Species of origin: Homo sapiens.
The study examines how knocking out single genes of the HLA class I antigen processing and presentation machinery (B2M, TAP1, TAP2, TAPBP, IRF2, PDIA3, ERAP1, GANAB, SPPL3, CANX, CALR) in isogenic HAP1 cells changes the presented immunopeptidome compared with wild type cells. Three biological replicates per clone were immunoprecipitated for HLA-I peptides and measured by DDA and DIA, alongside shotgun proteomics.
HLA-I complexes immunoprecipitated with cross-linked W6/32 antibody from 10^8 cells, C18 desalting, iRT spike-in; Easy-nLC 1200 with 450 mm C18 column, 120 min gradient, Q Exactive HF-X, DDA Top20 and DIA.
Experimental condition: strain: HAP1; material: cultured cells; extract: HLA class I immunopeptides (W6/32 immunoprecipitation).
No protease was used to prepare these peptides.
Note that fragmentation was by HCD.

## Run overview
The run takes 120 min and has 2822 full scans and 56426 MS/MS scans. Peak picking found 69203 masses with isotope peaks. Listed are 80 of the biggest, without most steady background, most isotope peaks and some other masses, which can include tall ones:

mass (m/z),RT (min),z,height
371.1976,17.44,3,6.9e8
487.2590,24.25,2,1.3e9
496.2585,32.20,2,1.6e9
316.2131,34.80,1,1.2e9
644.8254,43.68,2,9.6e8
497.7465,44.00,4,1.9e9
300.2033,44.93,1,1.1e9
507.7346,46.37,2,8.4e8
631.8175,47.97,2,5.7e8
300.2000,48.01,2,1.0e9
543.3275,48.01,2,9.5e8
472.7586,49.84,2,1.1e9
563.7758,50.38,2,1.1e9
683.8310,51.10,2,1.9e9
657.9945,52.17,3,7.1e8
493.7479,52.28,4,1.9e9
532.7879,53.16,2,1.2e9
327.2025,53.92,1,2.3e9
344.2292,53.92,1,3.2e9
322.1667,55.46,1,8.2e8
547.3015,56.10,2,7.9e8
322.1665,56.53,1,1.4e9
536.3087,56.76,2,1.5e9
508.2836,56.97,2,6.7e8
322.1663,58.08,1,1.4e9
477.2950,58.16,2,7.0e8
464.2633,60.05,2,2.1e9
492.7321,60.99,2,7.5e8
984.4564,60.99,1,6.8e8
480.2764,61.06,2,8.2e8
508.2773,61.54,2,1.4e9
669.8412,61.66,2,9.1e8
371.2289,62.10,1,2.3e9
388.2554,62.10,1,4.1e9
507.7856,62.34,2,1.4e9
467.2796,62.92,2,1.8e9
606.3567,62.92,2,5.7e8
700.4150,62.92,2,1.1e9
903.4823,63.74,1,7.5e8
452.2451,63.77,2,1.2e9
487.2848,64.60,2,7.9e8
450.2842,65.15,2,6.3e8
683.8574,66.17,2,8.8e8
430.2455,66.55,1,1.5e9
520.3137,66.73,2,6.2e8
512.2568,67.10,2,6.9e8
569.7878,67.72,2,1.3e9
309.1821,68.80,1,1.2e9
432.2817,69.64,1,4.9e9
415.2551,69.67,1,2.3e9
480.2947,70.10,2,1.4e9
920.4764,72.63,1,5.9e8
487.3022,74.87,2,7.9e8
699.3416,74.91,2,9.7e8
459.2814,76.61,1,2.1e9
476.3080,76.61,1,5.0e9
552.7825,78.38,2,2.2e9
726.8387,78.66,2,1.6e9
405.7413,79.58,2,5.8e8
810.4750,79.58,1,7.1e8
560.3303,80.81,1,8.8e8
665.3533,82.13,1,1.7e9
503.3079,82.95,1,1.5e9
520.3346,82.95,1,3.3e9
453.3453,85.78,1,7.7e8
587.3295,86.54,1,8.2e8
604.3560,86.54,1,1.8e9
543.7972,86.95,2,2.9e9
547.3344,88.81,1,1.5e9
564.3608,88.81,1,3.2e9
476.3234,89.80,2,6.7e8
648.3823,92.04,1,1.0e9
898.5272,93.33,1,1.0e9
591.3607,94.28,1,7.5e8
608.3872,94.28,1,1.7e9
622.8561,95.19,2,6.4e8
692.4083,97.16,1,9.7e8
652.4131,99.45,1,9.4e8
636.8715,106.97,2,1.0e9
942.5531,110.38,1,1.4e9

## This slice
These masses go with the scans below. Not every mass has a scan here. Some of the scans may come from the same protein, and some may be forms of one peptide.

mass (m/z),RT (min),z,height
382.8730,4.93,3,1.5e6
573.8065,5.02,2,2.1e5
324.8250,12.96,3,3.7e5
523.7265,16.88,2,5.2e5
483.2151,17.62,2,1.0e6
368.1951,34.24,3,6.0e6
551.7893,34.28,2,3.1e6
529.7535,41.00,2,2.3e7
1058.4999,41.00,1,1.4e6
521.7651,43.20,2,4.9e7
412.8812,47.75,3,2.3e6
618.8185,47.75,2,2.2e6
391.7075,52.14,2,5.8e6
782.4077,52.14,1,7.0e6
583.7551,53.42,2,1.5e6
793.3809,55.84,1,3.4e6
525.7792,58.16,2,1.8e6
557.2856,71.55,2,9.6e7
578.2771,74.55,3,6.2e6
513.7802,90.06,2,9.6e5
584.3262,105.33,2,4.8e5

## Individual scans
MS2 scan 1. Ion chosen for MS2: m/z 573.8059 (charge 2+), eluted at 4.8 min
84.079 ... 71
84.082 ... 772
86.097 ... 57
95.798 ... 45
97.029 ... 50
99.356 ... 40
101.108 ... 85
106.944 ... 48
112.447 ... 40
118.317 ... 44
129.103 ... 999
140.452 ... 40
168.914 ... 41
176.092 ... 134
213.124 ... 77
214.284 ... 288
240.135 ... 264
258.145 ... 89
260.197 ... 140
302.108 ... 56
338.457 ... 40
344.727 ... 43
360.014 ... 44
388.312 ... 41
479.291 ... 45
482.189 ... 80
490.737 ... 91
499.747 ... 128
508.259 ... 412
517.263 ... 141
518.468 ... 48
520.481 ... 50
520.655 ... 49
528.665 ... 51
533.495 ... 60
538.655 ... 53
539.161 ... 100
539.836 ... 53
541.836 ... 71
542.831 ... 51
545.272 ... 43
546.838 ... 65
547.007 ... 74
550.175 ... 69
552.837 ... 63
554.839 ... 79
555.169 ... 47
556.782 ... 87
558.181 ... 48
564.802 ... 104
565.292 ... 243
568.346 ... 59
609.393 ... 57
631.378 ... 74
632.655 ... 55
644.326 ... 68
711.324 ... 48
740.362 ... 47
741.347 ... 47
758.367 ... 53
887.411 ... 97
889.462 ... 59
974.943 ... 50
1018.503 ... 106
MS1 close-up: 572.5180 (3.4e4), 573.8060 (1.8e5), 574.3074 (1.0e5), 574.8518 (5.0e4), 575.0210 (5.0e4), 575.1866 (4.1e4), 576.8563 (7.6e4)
Candidate peptides:
1) KEEEKNEKL [0.99]
Protein: Protein SGT1 homolog (SUGT1, Q9Y2Z0) (or a close relative)
Assignments:
260.197: y_2+ +KL
631.378: y_5+ +KNE
889.462: y_7+ +EE
1018.503: y_8+ +E
258.145: b_2+ +KE
644.326: b_5+ +EEK
758.367: b_6+ +N
887.411: b_7+ +E
508.259: b_8++ +K
240.135: b_2-H2O+
740.362: b_6-H2O+
741.347: b_6-NH3+
499.747: b_8-NH3++
101.108: a_1+
564.802: precursor-H2O++
565.292: precursor-NH3++
84.082: imm. K-NH3
86.097: imm. L/I

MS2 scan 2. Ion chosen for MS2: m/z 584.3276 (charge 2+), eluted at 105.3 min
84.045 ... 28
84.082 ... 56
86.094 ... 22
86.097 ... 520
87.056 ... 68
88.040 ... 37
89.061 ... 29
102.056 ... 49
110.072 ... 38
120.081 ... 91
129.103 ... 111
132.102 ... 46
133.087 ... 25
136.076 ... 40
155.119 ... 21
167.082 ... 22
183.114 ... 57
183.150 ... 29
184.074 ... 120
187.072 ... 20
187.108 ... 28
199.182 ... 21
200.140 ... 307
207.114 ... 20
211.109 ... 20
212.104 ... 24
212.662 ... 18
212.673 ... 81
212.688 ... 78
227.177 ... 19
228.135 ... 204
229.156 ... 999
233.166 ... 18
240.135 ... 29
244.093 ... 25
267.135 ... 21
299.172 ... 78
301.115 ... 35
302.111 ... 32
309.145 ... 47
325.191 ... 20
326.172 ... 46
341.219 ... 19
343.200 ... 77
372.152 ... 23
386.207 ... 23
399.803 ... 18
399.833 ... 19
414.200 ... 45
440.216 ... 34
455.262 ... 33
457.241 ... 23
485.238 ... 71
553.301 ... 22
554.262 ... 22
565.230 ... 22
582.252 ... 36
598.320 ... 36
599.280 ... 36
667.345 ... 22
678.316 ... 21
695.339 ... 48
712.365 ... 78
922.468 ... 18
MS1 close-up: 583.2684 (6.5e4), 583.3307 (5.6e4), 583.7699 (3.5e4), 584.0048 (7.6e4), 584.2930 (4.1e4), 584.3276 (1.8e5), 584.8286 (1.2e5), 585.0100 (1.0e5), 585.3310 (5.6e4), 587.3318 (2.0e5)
Candidate peptides:
1) NLAGENILNPL [0.99]
Protein: Epimerase family protein SDR39U1 (SDR39U1, Q9NRG7)
Assignments:
132.102: y_1+ +L
229.156: y_2+ +P
343.200: y_3+ +N
228.135: b_2+ +NL
299.172: b_3+ +A
485.238: b_5+ +GE
599.280: b_6+ +N
712.365: b_7+ +I
325.191: y_3-H2O+
326.172: y_3-NH3+
211.109: b_2-NH3+
582.252: b_6-NH3+
695.339: b_7-NH3+
922.468: b_9-NH3+
87.056: a_1+
200.140: a_2+
457.241: a_5+
187.072: int(GE)
199.182: int(IL-CO)
212.104: int(NP)
227.177: int(IL)
244.093: int(EN)
301.115: int(GEN)
341.219: int(NIL)
372.152: int(AGEN)
414.200: int(GENI)
455.262: int(NILN)
84.045: imm. E-H2O
86.097: imm. L/I
102.056: imm. E

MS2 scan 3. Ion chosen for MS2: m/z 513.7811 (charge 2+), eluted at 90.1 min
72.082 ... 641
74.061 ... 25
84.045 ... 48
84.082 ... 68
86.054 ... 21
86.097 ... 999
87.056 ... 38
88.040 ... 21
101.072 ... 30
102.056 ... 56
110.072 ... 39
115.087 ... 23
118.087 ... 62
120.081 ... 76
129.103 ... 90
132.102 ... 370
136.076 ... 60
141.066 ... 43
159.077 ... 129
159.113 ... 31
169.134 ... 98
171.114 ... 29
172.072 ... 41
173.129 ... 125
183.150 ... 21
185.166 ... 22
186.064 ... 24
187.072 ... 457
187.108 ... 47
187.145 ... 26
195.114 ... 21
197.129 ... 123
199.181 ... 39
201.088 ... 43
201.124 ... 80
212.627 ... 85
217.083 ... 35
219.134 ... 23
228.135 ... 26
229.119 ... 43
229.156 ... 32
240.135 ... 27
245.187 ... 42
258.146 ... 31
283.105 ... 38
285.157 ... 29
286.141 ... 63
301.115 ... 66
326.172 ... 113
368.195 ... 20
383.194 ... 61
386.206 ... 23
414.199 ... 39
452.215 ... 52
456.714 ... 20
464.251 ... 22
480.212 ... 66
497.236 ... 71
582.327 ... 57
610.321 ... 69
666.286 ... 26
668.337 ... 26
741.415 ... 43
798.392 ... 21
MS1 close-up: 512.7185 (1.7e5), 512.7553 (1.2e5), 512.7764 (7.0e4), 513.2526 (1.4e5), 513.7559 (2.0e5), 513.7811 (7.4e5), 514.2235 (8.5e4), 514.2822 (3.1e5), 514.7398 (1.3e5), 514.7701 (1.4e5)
Candidate peptides:
1) GEVPVEGNLL [0.99]
Protein: Supervillin (SVIL, O95425)
Assignments:
132.102: y_1+ +L
245.187: y_2+ +L
741.415: y_7+
187.072: b_2+ +GE
286.141: b_3+ +V
383.194: b_4+ +P
464.251: b_5-H2O+
159.077: a_2+
258.146: a_3+
169.134: int(VP-CO)
172.072: int(GN)
197.129: int(VP)
201.124: int(EV-CO)
228.135: int(NL)
229.119: int(EV)
283.105: int(EGN-H2O)
285.157: int(GNL)
301.115: int(EGN)
326.172: int(EVP)
414.199: int(EGNL)
497.236: int(PVEGN)
610.321: int(PVEGNL)
72.082: imm. V
84.045: imm. E-H2O
86.097: imm. L/I
87.056: imm. N
102.056: imm. E

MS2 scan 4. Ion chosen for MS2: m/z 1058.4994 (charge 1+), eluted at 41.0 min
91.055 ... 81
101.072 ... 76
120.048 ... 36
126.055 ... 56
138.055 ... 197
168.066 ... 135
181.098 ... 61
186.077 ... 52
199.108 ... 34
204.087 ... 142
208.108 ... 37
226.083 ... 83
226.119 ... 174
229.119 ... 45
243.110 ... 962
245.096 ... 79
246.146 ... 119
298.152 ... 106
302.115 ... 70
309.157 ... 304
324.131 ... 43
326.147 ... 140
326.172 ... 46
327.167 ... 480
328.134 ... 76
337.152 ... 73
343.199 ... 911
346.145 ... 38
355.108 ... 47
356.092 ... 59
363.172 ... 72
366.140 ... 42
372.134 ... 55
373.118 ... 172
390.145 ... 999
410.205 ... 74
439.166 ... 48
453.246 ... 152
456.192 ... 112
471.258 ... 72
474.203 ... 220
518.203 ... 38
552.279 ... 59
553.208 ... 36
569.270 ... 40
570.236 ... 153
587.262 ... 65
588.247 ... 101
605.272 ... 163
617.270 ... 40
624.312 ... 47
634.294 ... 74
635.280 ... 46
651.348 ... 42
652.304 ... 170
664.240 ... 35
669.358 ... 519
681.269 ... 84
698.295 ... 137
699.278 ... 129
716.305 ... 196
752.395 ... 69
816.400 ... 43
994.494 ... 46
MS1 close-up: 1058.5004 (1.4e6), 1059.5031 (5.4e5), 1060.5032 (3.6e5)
Candidate peptides:
1) NQM(ox)PTQPQV [0.99]
Protein: Histone acetyltransferase p300 (EP300, Q09472)
Assignments:
246.146: y_2+ +QV
343.199: y_3+ +P
471.258: y_4+ +Q
669.358: y_6+ +PT
816.400: y_7+ +M(ox)
243.110: b_2+ +NQ
390.145: b_3+ +M(ox)
588.247: b_5+ +PT
716.305: b_6+ +Q
453.246: y_4-H2O+
651.348: y_6-H2O+
752.395: y_7-CH4SO+
326.147: b_3-CH4SO+
570.236: b_5-H2O+
652.304: b_6-CH4SO+
698.295: b_6-H2O+
699.278: b_6-NH3+
994.494: precursor-CH4SO+
181.098: int(PT-H2O)
199.108: int(PT)
226.119: int(QP)
245.096: int(M(ox)P)
309.157: int(PTQ-H2O)
327.167: int(PTQ)
328.134: int(M(ox)PT-H2O)
346.145: int(M(ox)PT)
474.203: int(QM(ox)PT)
552.279: int(PTQPQ)
101.072: imm. Q

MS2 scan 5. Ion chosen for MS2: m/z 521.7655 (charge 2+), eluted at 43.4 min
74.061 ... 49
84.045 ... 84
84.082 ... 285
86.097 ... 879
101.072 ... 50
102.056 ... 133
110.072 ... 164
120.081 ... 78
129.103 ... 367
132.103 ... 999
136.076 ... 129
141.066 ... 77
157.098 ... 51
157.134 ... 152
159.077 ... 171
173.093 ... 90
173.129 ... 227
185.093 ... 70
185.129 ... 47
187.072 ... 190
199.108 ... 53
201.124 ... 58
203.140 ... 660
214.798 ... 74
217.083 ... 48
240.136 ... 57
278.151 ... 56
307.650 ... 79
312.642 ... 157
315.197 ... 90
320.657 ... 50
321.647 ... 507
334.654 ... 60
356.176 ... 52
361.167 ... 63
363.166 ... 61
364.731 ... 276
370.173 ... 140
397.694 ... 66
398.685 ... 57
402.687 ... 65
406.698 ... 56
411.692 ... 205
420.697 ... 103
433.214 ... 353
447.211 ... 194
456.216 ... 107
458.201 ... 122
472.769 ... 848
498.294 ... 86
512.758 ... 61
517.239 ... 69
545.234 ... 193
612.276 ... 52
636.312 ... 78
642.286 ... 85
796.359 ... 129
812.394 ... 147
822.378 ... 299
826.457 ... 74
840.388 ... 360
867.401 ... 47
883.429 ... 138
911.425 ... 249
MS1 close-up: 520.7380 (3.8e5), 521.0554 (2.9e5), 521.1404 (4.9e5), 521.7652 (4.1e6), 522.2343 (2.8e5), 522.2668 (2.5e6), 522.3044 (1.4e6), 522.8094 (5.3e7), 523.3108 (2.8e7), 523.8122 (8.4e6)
Candidate peptides:
1) GEDRSPPTAL [0.99]
Protein: MAP kinase-interacting serine/threonine-protein kinase 1 (MKNK1, Q9BUB5)
Assignments:
132.103: y_1+ +L
203.140: y_2+ +A
498.294: y_5+ +PPT
187.072: b_2+ +GE
458.201: b_4+ +DR
545.234: b_5+ +S
642.286: b_6+ +P
321.647: b_6++
370.173: b_7++ +P
840.388: b_8+ +T
420.697: b_8++
911.425: b_9+ +A
456.216: b_9++
185.129: y_2-H2O+
312.642: b_6-H2O++
361.167: b_7-H2O++
822.378: b_8-H2O+
411.692: b_8-H2O++
447.211: b_9-H2O++
159.077: a_2+
517.239: a_5+
812.394: a_8+
883.429: a_9+
512.758: precursor-H2O++
157.098: int(SP-CO)
173.093: int(TA)
185.093: int(SP)
199.108: int(PT)
74.061: imm. T
84.045: imm. E-H2O
86.097: imm. L/I
102.056: imm. E

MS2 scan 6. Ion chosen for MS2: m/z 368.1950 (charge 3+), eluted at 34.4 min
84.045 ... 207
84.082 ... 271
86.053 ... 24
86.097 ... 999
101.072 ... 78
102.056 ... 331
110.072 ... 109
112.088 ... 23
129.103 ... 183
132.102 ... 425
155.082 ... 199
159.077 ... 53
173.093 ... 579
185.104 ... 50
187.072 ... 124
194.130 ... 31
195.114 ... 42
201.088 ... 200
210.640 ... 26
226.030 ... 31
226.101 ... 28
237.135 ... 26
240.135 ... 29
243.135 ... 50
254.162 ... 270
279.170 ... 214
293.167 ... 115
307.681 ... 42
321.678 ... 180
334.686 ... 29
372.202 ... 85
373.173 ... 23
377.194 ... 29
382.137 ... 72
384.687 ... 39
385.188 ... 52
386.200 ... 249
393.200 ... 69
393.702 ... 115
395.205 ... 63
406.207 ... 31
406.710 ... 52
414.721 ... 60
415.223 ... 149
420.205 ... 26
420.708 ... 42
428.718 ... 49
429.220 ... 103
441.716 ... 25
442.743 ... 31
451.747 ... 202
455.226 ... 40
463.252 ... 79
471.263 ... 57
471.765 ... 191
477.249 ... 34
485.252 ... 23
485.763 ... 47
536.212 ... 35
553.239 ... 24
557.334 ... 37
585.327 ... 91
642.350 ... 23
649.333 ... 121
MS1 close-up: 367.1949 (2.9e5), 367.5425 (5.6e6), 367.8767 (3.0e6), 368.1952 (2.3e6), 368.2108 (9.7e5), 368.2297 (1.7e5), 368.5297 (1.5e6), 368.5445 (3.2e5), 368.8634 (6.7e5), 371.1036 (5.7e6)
Candidate peptides:
1) AEPRPPHGEL [0.99]
Protein: Thymidylate synthase (TYMS, P04818)
Assignments:
132.102: y_1+ +L
455.226: y_4+ +HGE
649.333: y_6+ +PP
451.747: y_8++ +PR
201.088: b_2+ +AE
243.135: y_2-H2O+
442.743: y_8-H2O++
173.093: a_2+
585.327: int(PRPPH)
642.350: int(PRPPHG)
84.045: imm. E-H2O
86.097: imm. L/I
102.056: imm. E
110.072: imm. H
112.088: imm. R-NH3

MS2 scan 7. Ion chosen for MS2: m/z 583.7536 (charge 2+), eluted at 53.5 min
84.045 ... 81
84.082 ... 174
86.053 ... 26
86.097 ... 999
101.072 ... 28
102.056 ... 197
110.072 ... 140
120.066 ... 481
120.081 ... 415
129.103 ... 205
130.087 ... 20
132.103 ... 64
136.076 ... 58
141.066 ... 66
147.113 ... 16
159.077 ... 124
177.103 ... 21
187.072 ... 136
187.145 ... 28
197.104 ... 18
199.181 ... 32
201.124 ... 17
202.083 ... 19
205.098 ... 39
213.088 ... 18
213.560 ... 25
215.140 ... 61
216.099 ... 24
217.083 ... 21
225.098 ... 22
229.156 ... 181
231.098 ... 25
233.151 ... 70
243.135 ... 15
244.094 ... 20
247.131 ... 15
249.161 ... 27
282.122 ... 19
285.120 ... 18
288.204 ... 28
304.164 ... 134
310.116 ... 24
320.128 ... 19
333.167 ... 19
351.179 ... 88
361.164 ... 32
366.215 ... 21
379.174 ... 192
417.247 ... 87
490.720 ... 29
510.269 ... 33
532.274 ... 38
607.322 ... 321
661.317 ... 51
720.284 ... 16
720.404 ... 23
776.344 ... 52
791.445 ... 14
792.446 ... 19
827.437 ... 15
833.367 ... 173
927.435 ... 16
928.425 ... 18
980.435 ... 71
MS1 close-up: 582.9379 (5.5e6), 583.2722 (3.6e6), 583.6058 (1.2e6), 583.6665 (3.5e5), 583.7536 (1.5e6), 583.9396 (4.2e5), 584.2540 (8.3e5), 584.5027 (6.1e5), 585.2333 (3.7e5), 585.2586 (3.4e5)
Candidate peptides:
1) GEFGDEDERL [0.99]
Protein: LIM domain-binding protein 1 (LDB1, Q86U70) (or a close relative)
Assignments:
132.103: y_1+ +L
288.204: y_2+ +R
417.247: y_3+ +E
532.274: y_4+ +D
661.317: y_5+ +E
776.344: y_6+ +D
833.367: y_7+ +G
980.435: y_8+ +F
490.720: y_8++
187.072: b_2+ +GE
159.077: a_2+
177.103: int(FG-CO)
205.098: int(FG)
84.045: imm. E-H2O
86.097: imm. L/I
102.056: imm. E
120.081: imm. F

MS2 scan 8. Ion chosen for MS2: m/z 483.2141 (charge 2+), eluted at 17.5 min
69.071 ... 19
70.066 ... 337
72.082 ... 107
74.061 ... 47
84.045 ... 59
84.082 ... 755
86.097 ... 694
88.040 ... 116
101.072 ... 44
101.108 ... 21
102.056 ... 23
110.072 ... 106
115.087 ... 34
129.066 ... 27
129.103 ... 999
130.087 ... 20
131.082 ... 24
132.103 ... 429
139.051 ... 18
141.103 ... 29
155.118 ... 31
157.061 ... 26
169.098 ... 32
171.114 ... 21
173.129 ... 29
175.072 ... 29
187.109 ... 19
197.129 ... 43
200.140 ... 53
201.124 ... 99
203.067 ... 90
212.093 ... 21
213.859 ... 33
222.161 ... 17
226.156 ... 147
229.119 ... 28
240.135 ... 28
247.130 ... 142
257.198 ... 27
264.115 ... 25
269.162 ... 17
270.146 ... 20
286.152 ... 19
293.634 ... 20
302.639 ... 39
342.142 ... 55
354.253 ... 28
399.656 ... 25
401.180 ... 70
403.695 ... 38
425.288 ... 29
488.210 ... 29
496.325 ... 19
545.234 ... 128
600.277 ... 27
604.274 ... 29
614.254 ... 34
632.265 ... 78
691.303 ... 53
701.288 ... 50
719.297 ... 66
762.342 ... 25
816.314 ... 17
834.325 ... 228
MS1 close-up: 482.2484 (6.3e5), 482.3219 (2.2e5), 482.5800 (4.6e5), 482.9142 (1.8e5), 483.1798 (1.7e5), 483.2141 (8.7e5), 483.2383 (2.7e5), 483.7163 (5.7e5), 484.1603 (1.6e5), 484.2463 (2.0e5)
Candidate peptides:
1) REDSGSSDI [0.99]
Protein: Protein FAM216A (FAM216A, Q8WUB2)
Assignments:
132.103: y_1+ +I
247.130: y_2+ +D
286.152: b_2+ +RE
401.180: b_3+ +D
488.210: b_4+ +S
545.234: b_5+ +G
632.265: b_6+ +S
719.297: b_7+ +S
834.325: b_8+ +D
229.119: y_2-H2O+
264.115: b_5-H2O++
614.254: b_6-H2O+
701.288: b_7-H2O+
816.314: b_8-H2O+
604.274: a_6+
691.303: a_7+
84.045: imm. E-H2O
86.097: imm. L/I
88.040: imm. D
102.056: imm. E

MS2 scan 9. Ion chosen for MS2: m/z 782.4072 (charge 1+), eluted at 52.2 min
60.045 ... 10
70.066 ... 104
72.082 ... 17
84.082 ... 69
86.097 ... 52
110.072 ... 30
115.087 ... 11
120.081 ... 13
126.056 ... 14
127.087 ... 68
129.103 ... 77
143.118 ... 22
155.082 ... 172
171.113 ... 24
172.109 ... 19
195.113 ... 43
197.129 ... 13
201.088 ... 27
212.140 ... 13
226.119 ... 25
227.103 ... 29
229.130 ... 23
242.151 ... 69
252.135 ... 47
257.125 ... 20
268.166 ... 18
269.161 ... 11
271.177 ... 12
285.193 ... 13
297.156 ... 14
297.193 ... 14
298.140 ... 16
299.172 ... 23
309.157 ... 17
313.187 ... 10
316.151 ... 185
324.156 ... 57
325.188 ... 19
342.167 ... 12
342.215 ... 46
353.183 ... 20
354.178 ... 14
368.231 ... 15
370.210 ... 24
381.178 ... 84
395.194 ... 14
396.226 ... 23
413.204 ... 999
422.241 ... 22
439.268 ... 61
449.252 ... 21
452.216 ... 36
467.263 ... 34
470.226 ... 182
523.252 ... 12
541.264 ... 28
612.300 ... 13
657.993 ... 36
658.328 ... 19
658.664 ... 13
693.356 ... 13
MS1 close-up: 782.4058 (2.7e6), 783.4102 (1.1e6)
Candidate peptides:
1) GLAAGPPEA [0.99]
Protein: FLYWCH family member 2 (FLYWCH2, Q96CP2)
Assignments:
316.151: y_3+ +PEA
413.204: y_4+ +P
470.226: y_5+ +G
541.264: y_6+ +A
612.300: y_7+ +A
171.113: b_2+ +GL
242.151: b_3+ +A
313.187: b_4+ +A
370.210: b_5+ +G
467.263: b_6+ +P
693.356: b_8+ +PE
201.088: y_2-H2O+
298.140: y_3-H2O+
395.194: y_4-H2O+
452.216: y_5-H2O+
523.252: y_6-H2O+
449.252: b_6-H2O+
143.118: a_2+
285.193: a_4+
342.215: a_5+
439.268: a_6+
127.087: int(GP-CO)
155.082: int(GP)
195.113: int(PP)
226.119: int(AGP)
227.103: int(PE)
252.135: int(GPP)
297.156: int(AAGP)
324.156: int(PPE)
381.178: int(GPPE)
70.066: imm. P
86.097: imm. L/I

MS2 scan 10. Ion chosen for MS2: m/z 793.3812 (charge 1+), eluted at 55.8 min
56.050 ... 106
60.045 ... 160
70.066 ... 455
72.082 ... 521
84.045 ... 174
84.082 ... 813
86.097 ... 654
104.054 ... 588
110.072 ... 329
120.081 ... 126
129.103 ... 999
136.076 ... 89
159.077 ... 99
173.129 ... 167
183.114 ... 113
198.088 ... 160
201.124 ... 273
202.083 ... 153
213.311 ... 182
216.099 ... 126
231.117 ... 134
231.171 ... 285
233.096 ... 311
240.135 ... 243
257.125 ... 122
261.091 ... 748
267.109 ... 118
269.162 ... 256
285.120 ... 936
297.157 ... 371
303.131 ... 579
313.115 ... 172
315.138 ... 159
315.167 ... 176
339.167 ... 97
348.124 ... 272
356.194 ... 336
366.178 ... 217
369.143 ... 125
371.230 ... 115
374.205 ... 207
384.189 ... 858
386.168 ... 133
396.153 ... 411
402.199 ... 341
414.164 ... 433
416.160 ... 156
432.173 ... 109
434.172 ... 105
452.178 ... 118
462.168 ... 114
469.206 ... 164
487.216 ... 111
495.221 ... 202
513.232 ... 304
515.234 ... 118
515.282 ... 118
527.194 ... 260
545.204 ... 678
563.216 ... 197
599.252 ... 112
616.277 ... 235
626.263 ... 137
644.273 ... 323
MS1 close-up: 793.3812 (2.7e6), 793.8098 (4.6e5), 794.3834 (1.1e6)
Candidate peptides:
1) MESGGTVL [0.90]
2) SQSMEVL [0.05]
Another sequence also explains some of the peaks.
Protein: Protein SGT1 homolog (SUGT1, Q9Y2Z0)
Assignments, assuming the first:
231.171: y_2+ +VL
261.091: b_2+ +ME
348.124: b_3+ +S
462.168: b_5+ +GG
563.216: b_6+ +T
371.230: y_4-H2O+
515.282: y_6-H2O+
545.204: b_6-H2O+
644.273: b_7-H2O+
233.096: a_2+
434.172: a_5+
198.088: int(GGT-H2O)
202.083: int(SGG)
216.099: int(GGT)
303.131: int(SGGT)
315.167: int(GGTV)
60.045: imm. S
72.082: imm. V
84.045: imm. E-H2O
86.097: imm. L/I
104.054: imm. M

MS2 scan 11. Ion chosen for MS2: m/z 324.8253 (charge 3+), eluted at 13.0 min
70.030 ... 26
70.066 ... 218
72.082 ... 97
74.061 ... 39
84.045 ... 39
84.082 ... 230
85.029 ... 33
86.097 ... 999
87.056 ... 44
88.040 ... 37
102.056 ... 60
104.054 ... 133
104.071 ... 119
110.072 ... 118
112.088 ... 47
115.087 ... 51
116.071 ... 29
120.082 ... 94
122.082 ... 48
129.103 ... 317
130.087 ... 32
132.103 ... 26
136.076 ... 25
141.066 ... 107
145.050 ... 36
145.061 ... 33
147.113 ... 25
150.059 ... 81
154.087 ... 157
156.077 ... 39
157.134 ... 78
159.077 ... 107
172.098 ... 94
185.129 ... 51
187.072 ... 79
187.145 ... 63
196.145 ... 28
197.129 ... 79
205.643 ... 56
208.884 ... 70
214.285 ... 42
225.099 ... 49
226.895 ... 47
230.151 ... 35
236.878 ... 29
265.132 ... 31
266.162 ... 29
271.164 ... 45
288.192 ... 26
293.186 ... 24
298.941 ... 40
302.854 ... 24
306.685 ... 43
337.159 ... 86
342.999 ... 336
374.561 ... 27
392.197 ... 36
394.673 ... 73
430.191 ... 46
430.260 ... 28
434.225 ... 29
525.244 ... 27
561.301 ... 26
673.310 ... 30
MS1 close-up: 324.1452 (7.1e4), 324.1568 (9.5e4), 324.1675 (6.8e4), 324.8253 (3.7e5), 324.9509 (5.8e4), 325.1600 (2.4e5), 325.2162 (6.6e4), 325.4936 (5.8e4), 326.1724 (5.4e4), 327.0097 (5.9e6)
Candidate peptides:
1) LADGSHKNM [0.99]
Protein: 2',5'-phosphodiesterase 12 (PDE12, Q6L8Q7)
Assignments:
150.059: y_1+ +M
392.197: y_3+ +KN
265.132: y_4++ +H
673.310: y_6+ +GS
337.159: y_6++
394.673: y_7++ +D
430.191: y_8++ +A
185.129: b_2+ +LA
157.134: a_2+
84.082: imm. K-NH3
86.097: imm. L/I
87.056: imm. N
88.040: imm. D
104.054: imm. M
110.072: imm. H

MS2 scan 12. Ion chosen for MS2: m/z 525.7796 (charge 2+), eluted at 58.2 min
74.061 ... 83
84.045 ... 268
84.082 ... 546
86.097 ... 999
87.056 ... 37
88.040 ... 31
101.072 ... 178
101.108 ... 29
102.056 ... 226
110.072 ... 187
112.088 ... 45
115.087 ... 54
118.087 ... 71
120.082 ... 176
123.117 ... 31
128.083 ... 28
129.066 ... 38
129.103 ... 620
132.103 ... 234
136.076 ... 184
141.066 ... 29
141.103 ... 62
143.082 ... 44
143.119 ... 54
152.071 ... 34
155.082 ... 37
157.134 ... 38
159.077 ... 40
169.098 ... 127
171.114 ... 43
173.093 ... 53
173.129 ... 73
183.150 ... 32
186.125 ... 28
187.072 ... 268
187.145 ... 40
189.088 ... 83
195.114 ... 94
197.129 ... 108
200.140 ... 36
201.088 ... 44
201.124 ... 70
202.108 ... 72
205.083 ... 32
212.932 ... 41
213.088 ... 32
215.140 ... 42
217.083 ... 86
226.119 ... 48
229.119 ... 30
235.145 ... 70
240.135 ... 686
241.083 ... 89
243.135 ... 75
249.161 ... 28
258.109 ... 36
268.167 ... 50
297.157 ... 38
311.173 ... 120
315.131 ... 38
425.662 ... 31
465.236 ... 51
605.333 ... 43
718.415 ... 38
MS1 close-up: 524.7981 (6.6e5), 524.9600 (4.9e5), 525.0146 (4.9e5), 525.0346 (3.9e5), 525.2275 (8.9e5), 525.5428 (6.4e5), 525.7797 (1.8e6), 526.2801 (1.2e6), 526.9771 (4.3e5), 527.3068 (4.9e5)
Candidate peptides:
1) KLFESIQEG [0.25]
Protein: MAP kinase-interacting serine/threonine-protein kinase 1 (MKNK1, Q9BUB5), if the peptide is right
Assignments:
205.083: y_2+ +EG
605.333: b_5+
718.415: b_6+ +I
187.072: y_2-H2O+
315.131: y_3-H2O+
101.108: a_1+
84.045: imm. E-H2O
84.082: imm. K-NH3
86.097: imm. L/I
101.072: imm. Q
102.056: imm. E
120.082: imm. F

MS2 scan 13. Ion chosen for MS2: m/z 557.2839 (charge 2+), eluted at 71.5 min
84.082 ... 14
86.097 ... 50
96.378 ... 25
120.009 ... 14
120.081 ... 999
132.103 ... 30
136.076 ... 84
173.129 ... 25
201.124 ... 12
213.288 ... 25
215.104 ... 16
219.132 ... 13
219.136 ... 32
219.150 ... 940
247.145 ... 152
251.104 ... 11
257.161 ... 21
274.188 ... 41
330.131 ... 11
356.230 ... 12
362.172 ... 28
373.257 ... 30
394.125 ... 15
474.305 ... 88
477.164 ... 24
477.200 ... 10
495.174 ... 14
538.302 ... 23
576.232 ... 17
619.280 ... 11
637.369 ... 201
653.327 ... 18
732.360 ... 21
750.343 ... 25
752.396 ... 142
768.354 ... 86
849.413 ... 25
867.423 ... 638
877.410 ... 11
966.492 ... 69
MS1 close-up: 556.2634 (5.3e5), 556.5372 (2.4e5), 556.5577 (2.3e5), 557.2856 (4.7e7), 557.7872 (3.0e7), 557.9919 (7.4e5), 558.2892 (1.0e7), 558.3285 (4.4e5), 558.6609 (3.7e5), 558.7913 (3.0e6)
Candidate peptides:
1) FVDDYTVRV [0.99]
Protein: 26S proteasome non-ATPase regulatory subunit 14 (PSMD14, O00487)
Assignments:
274.188: y_2+ +RV
373.257: y_3+ +V
474.305: y_4+ +T
637.369: y_5+ +Y
752.396: y_6+ +D
867.423: y_7+ +D
966.492: y_8+ +V
247.145: b_2+ +FV
362.172: b_3+ +D
477.200: b_4+ +D
257.161: y_2-NH3+
356.230: y_3-NH3+
849.413: y_7-H2O+
219.150: a_2+
173.129: int(TV-CO)
201.124: int(TV)
215.104: int(VD)
330.131: int(VDD)
394.125: int(DDY)
495.174: int(DDYT)
120.081: imm. F
136.076: imm. Y

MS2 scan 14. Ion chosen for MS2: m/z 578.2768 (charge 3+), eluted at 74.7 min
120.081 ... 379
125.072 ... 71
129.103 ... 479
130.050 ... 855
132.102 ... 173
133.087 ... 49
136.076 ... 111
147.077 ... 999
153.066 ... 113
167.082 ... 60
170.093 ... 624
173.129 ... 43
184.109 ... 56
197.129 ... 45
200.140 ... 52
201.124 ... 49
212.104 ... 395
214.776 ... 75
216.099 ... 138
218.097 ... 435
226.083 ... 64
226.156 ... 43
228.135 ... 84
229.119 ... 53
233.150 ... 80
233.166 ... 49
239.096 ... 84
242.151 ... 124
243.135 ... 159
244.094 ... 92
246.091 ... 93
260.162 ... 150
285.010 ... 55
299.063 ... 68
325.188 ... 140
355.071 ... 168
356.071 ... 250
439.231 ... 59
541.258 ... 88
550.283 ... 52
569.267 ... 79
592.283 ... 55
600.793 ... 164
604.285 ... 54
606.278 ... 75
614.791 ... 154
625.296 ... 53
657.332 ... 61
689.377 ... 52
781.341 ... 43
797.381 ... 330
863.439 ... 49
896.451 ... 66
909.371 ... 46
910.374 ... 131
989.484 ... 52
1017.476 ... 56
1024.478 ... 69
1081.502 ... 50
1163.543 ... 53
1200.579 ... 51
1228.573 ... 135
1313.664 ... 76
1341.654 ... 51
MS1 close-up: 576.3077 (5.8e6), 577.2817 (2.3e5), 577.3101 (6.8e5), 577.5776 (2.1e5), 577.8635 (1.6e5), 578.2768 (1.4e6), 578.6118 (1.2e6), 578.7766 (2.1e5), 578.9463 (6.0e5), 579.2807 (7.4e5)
Candidate peptides: none found

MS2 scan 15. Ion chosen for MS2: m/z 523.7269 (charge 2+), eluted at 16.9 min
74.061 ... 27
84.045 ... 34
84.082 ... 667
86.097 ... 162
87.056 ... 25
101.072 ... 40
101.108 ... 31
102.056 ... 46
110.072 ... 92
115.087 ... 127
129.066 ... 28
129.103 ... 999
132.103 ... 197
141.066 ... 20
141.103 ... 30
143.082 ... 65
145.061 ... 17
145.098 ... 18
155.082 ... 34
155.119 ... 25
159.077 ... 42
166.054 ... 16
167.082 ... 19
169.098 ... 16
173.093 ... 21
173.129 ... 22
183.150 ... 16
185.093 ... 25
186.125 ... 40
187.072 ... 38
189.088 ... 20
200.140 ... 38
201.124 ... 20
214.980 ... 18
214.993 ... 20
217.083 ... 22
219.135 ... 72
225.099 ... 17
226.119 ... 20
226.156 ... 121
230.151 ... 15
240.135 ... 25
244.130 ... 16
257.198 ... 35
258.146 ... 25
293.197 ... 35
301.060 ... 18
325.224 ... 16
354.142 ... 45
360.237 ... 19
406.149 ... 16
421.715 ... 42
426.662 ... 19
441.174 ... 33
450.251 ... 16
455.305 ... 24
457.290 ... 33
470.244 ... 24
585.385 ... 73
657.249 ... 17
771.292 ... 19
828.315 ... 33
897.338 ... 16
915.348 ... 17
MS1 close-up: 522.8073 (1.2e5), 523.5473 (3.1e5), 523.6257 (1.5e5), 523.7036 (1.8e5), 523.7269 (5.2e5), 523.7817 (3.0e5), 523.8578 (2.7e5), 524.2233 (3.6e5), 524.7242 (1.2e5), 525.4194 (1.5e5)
Candidate peptides:
1) SEHSSENGSL [0.99]
Protein: BCL11 transcription factor A (BCL11A, Q9H165) (or a close relative)
Assignments:
132.103: y_1+ +L
219.135: y_2+ +S
217.083: b_2+ +SE
354.142: b_3+ +H
441.174: b_4+ +S
657.249: b_6+ +SE
771.292: b_7+ +N
828.315: b_8+ +G
915.348: b_9+ +S
201.124: y_2-H2O+
258.146: y_3-H2O+
406.149: b_8-NH3++
897.338: b_9-H2O+
189.088: a_2+
84.045: imm. E-H2O
86.097: imm. L/I
87.056: imm. N
102.056: imm. E
110.072: imm. H

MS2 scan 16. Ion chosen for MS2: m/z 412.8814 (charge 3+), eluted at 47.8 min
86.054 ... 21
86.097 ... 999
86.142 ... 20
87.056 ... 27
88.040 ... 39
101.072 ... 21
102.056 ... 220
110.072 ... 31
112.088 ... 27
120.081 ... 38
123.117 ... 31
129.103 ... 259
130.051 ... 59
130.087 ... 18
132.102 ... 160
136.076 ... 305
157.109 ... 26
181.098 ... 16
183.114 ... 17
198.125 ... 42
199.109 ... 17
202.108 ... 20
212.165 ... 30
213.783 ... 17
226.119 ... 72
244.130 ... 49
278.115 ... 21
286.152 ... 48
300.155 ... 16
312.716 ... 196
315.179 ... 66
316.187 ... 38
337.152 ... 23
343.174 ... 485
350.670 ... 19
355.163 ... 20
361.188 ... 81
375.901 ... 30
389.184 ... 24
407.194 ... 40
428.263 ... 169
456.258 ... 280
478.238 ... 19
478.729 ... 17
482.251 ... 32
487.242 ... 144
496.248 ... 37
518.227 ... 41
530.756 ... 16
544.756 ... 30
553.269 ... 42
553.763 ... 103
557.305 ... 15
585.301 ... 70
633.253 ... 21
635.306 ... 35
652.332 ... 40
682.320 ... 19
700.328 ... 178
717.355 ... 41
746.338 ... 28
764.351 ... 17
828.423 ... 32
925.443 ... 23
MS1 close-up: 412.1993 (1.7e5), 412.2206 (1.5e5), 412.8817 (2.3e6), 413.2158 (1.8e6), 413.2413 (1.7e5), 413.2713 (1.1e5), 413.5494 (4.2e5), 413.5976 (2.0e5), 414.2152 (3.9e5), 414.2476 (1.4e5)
Candidate peptides:
1) REGLEDKYNL [0.99]
Protein: PIH1 domain-containing protein 1 (PIH1D1, Q9NWS0)
Assignments:
132.102: y_1+ +L
652.332: y_5+
286.152: b_2+ +RE
343.174: b_3+ +G
456.258: b_4+ +L
585.301: b_5+ +E
700.328: b_6+ +D
350.670: b_6++
828.423: b_7+ +K
496.248: b_8++ +Y
553.269: b_9++ +N
635.306: y_5-NH3+
764.351: y_6-NH3+
682.320: b_6-H2O+
487.242: b_8-H2O++
544.756: b_9-NH3++
315.179: a_3+
428.263: a_4+
557.305: a_5+
244.130: int(DK)
278.115: int(YN)
300.155: int(EGL)
407.194: int(DKY)
86.097: imm. L/I
87.056: imm. N
88.040: imm. D
102.056: imm. E
112.088: imm. R-NH3
136.076: imm. Y

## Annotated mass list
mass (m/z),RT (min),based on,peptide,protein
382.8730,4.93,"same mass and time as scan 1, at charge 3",KEEEKNEKL,SUGT1 (or a close relative)
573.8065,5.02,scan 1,KEEEKNEKL,SUGT1 (or a close relative)
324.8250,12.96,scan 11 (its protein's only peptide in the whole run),LADGSHKNM,PDE12 (rests on one peptide)
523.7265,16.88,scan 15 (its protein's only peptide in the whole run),SEHSSENGSL,BCL11A (or a close relative) (rests on one peptide)
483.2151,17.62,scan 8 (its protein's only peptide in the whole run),REDSGSSDI,FAM216A (rests on one peptide)
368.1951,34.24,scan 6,AEPRPPHGEL,TYMS
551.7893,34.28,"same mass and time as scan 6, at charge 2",AEPRPPHGEL,TYMS
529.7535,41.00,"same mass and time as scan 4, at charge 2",NQM(ox)PTQPQV,EP300
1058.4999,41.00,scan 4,NQM(ox)PTQPQV,EP300
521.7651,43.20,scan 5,GEDRSPPTAL,MKNK1
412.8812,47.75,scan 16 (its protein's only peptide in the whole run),REGLEDKYNL,PIH1D1 (rests on one peptide)
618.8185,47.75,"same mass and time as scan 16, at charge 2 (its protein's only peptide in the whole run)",REGLEDKYNL,PIH1D1 (rests on one peptide)
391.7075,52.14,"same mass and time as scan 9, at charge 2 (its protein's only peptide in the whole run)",GLAAGPPEA,FLYWCH2 (rests on one peptide)
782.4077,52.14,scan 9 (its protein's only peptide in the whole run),GLAAGPPEA,FLYWCH2 (rests on one peptide)
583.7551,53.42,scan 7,GEFGDEDERL,LDB1 (or a close relative)
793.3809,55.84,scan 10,MESGGTVL,SUGT1
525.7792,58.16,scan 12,KLFESIQEG (only a guess),"MKNK1, if the peptide is right"
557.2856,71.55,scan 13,FVDDYTVRV,PSMD14
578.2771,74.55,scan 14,not assigned,-
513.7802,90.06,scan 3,GEVPVEGNLL,SVIL
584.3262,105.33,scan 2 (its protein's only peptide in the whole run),NLAGENILNPL,SDR39U1 (rests on one peptide)

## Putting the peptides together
- Scans 1 and 10: 2 peptides of Protein SGT1 homolog (SUGT1, Q9Y2Z0). These scans cover residues 295-303 and 333-340 of its 365 residues. 1 of the peptides could also come from a close relative.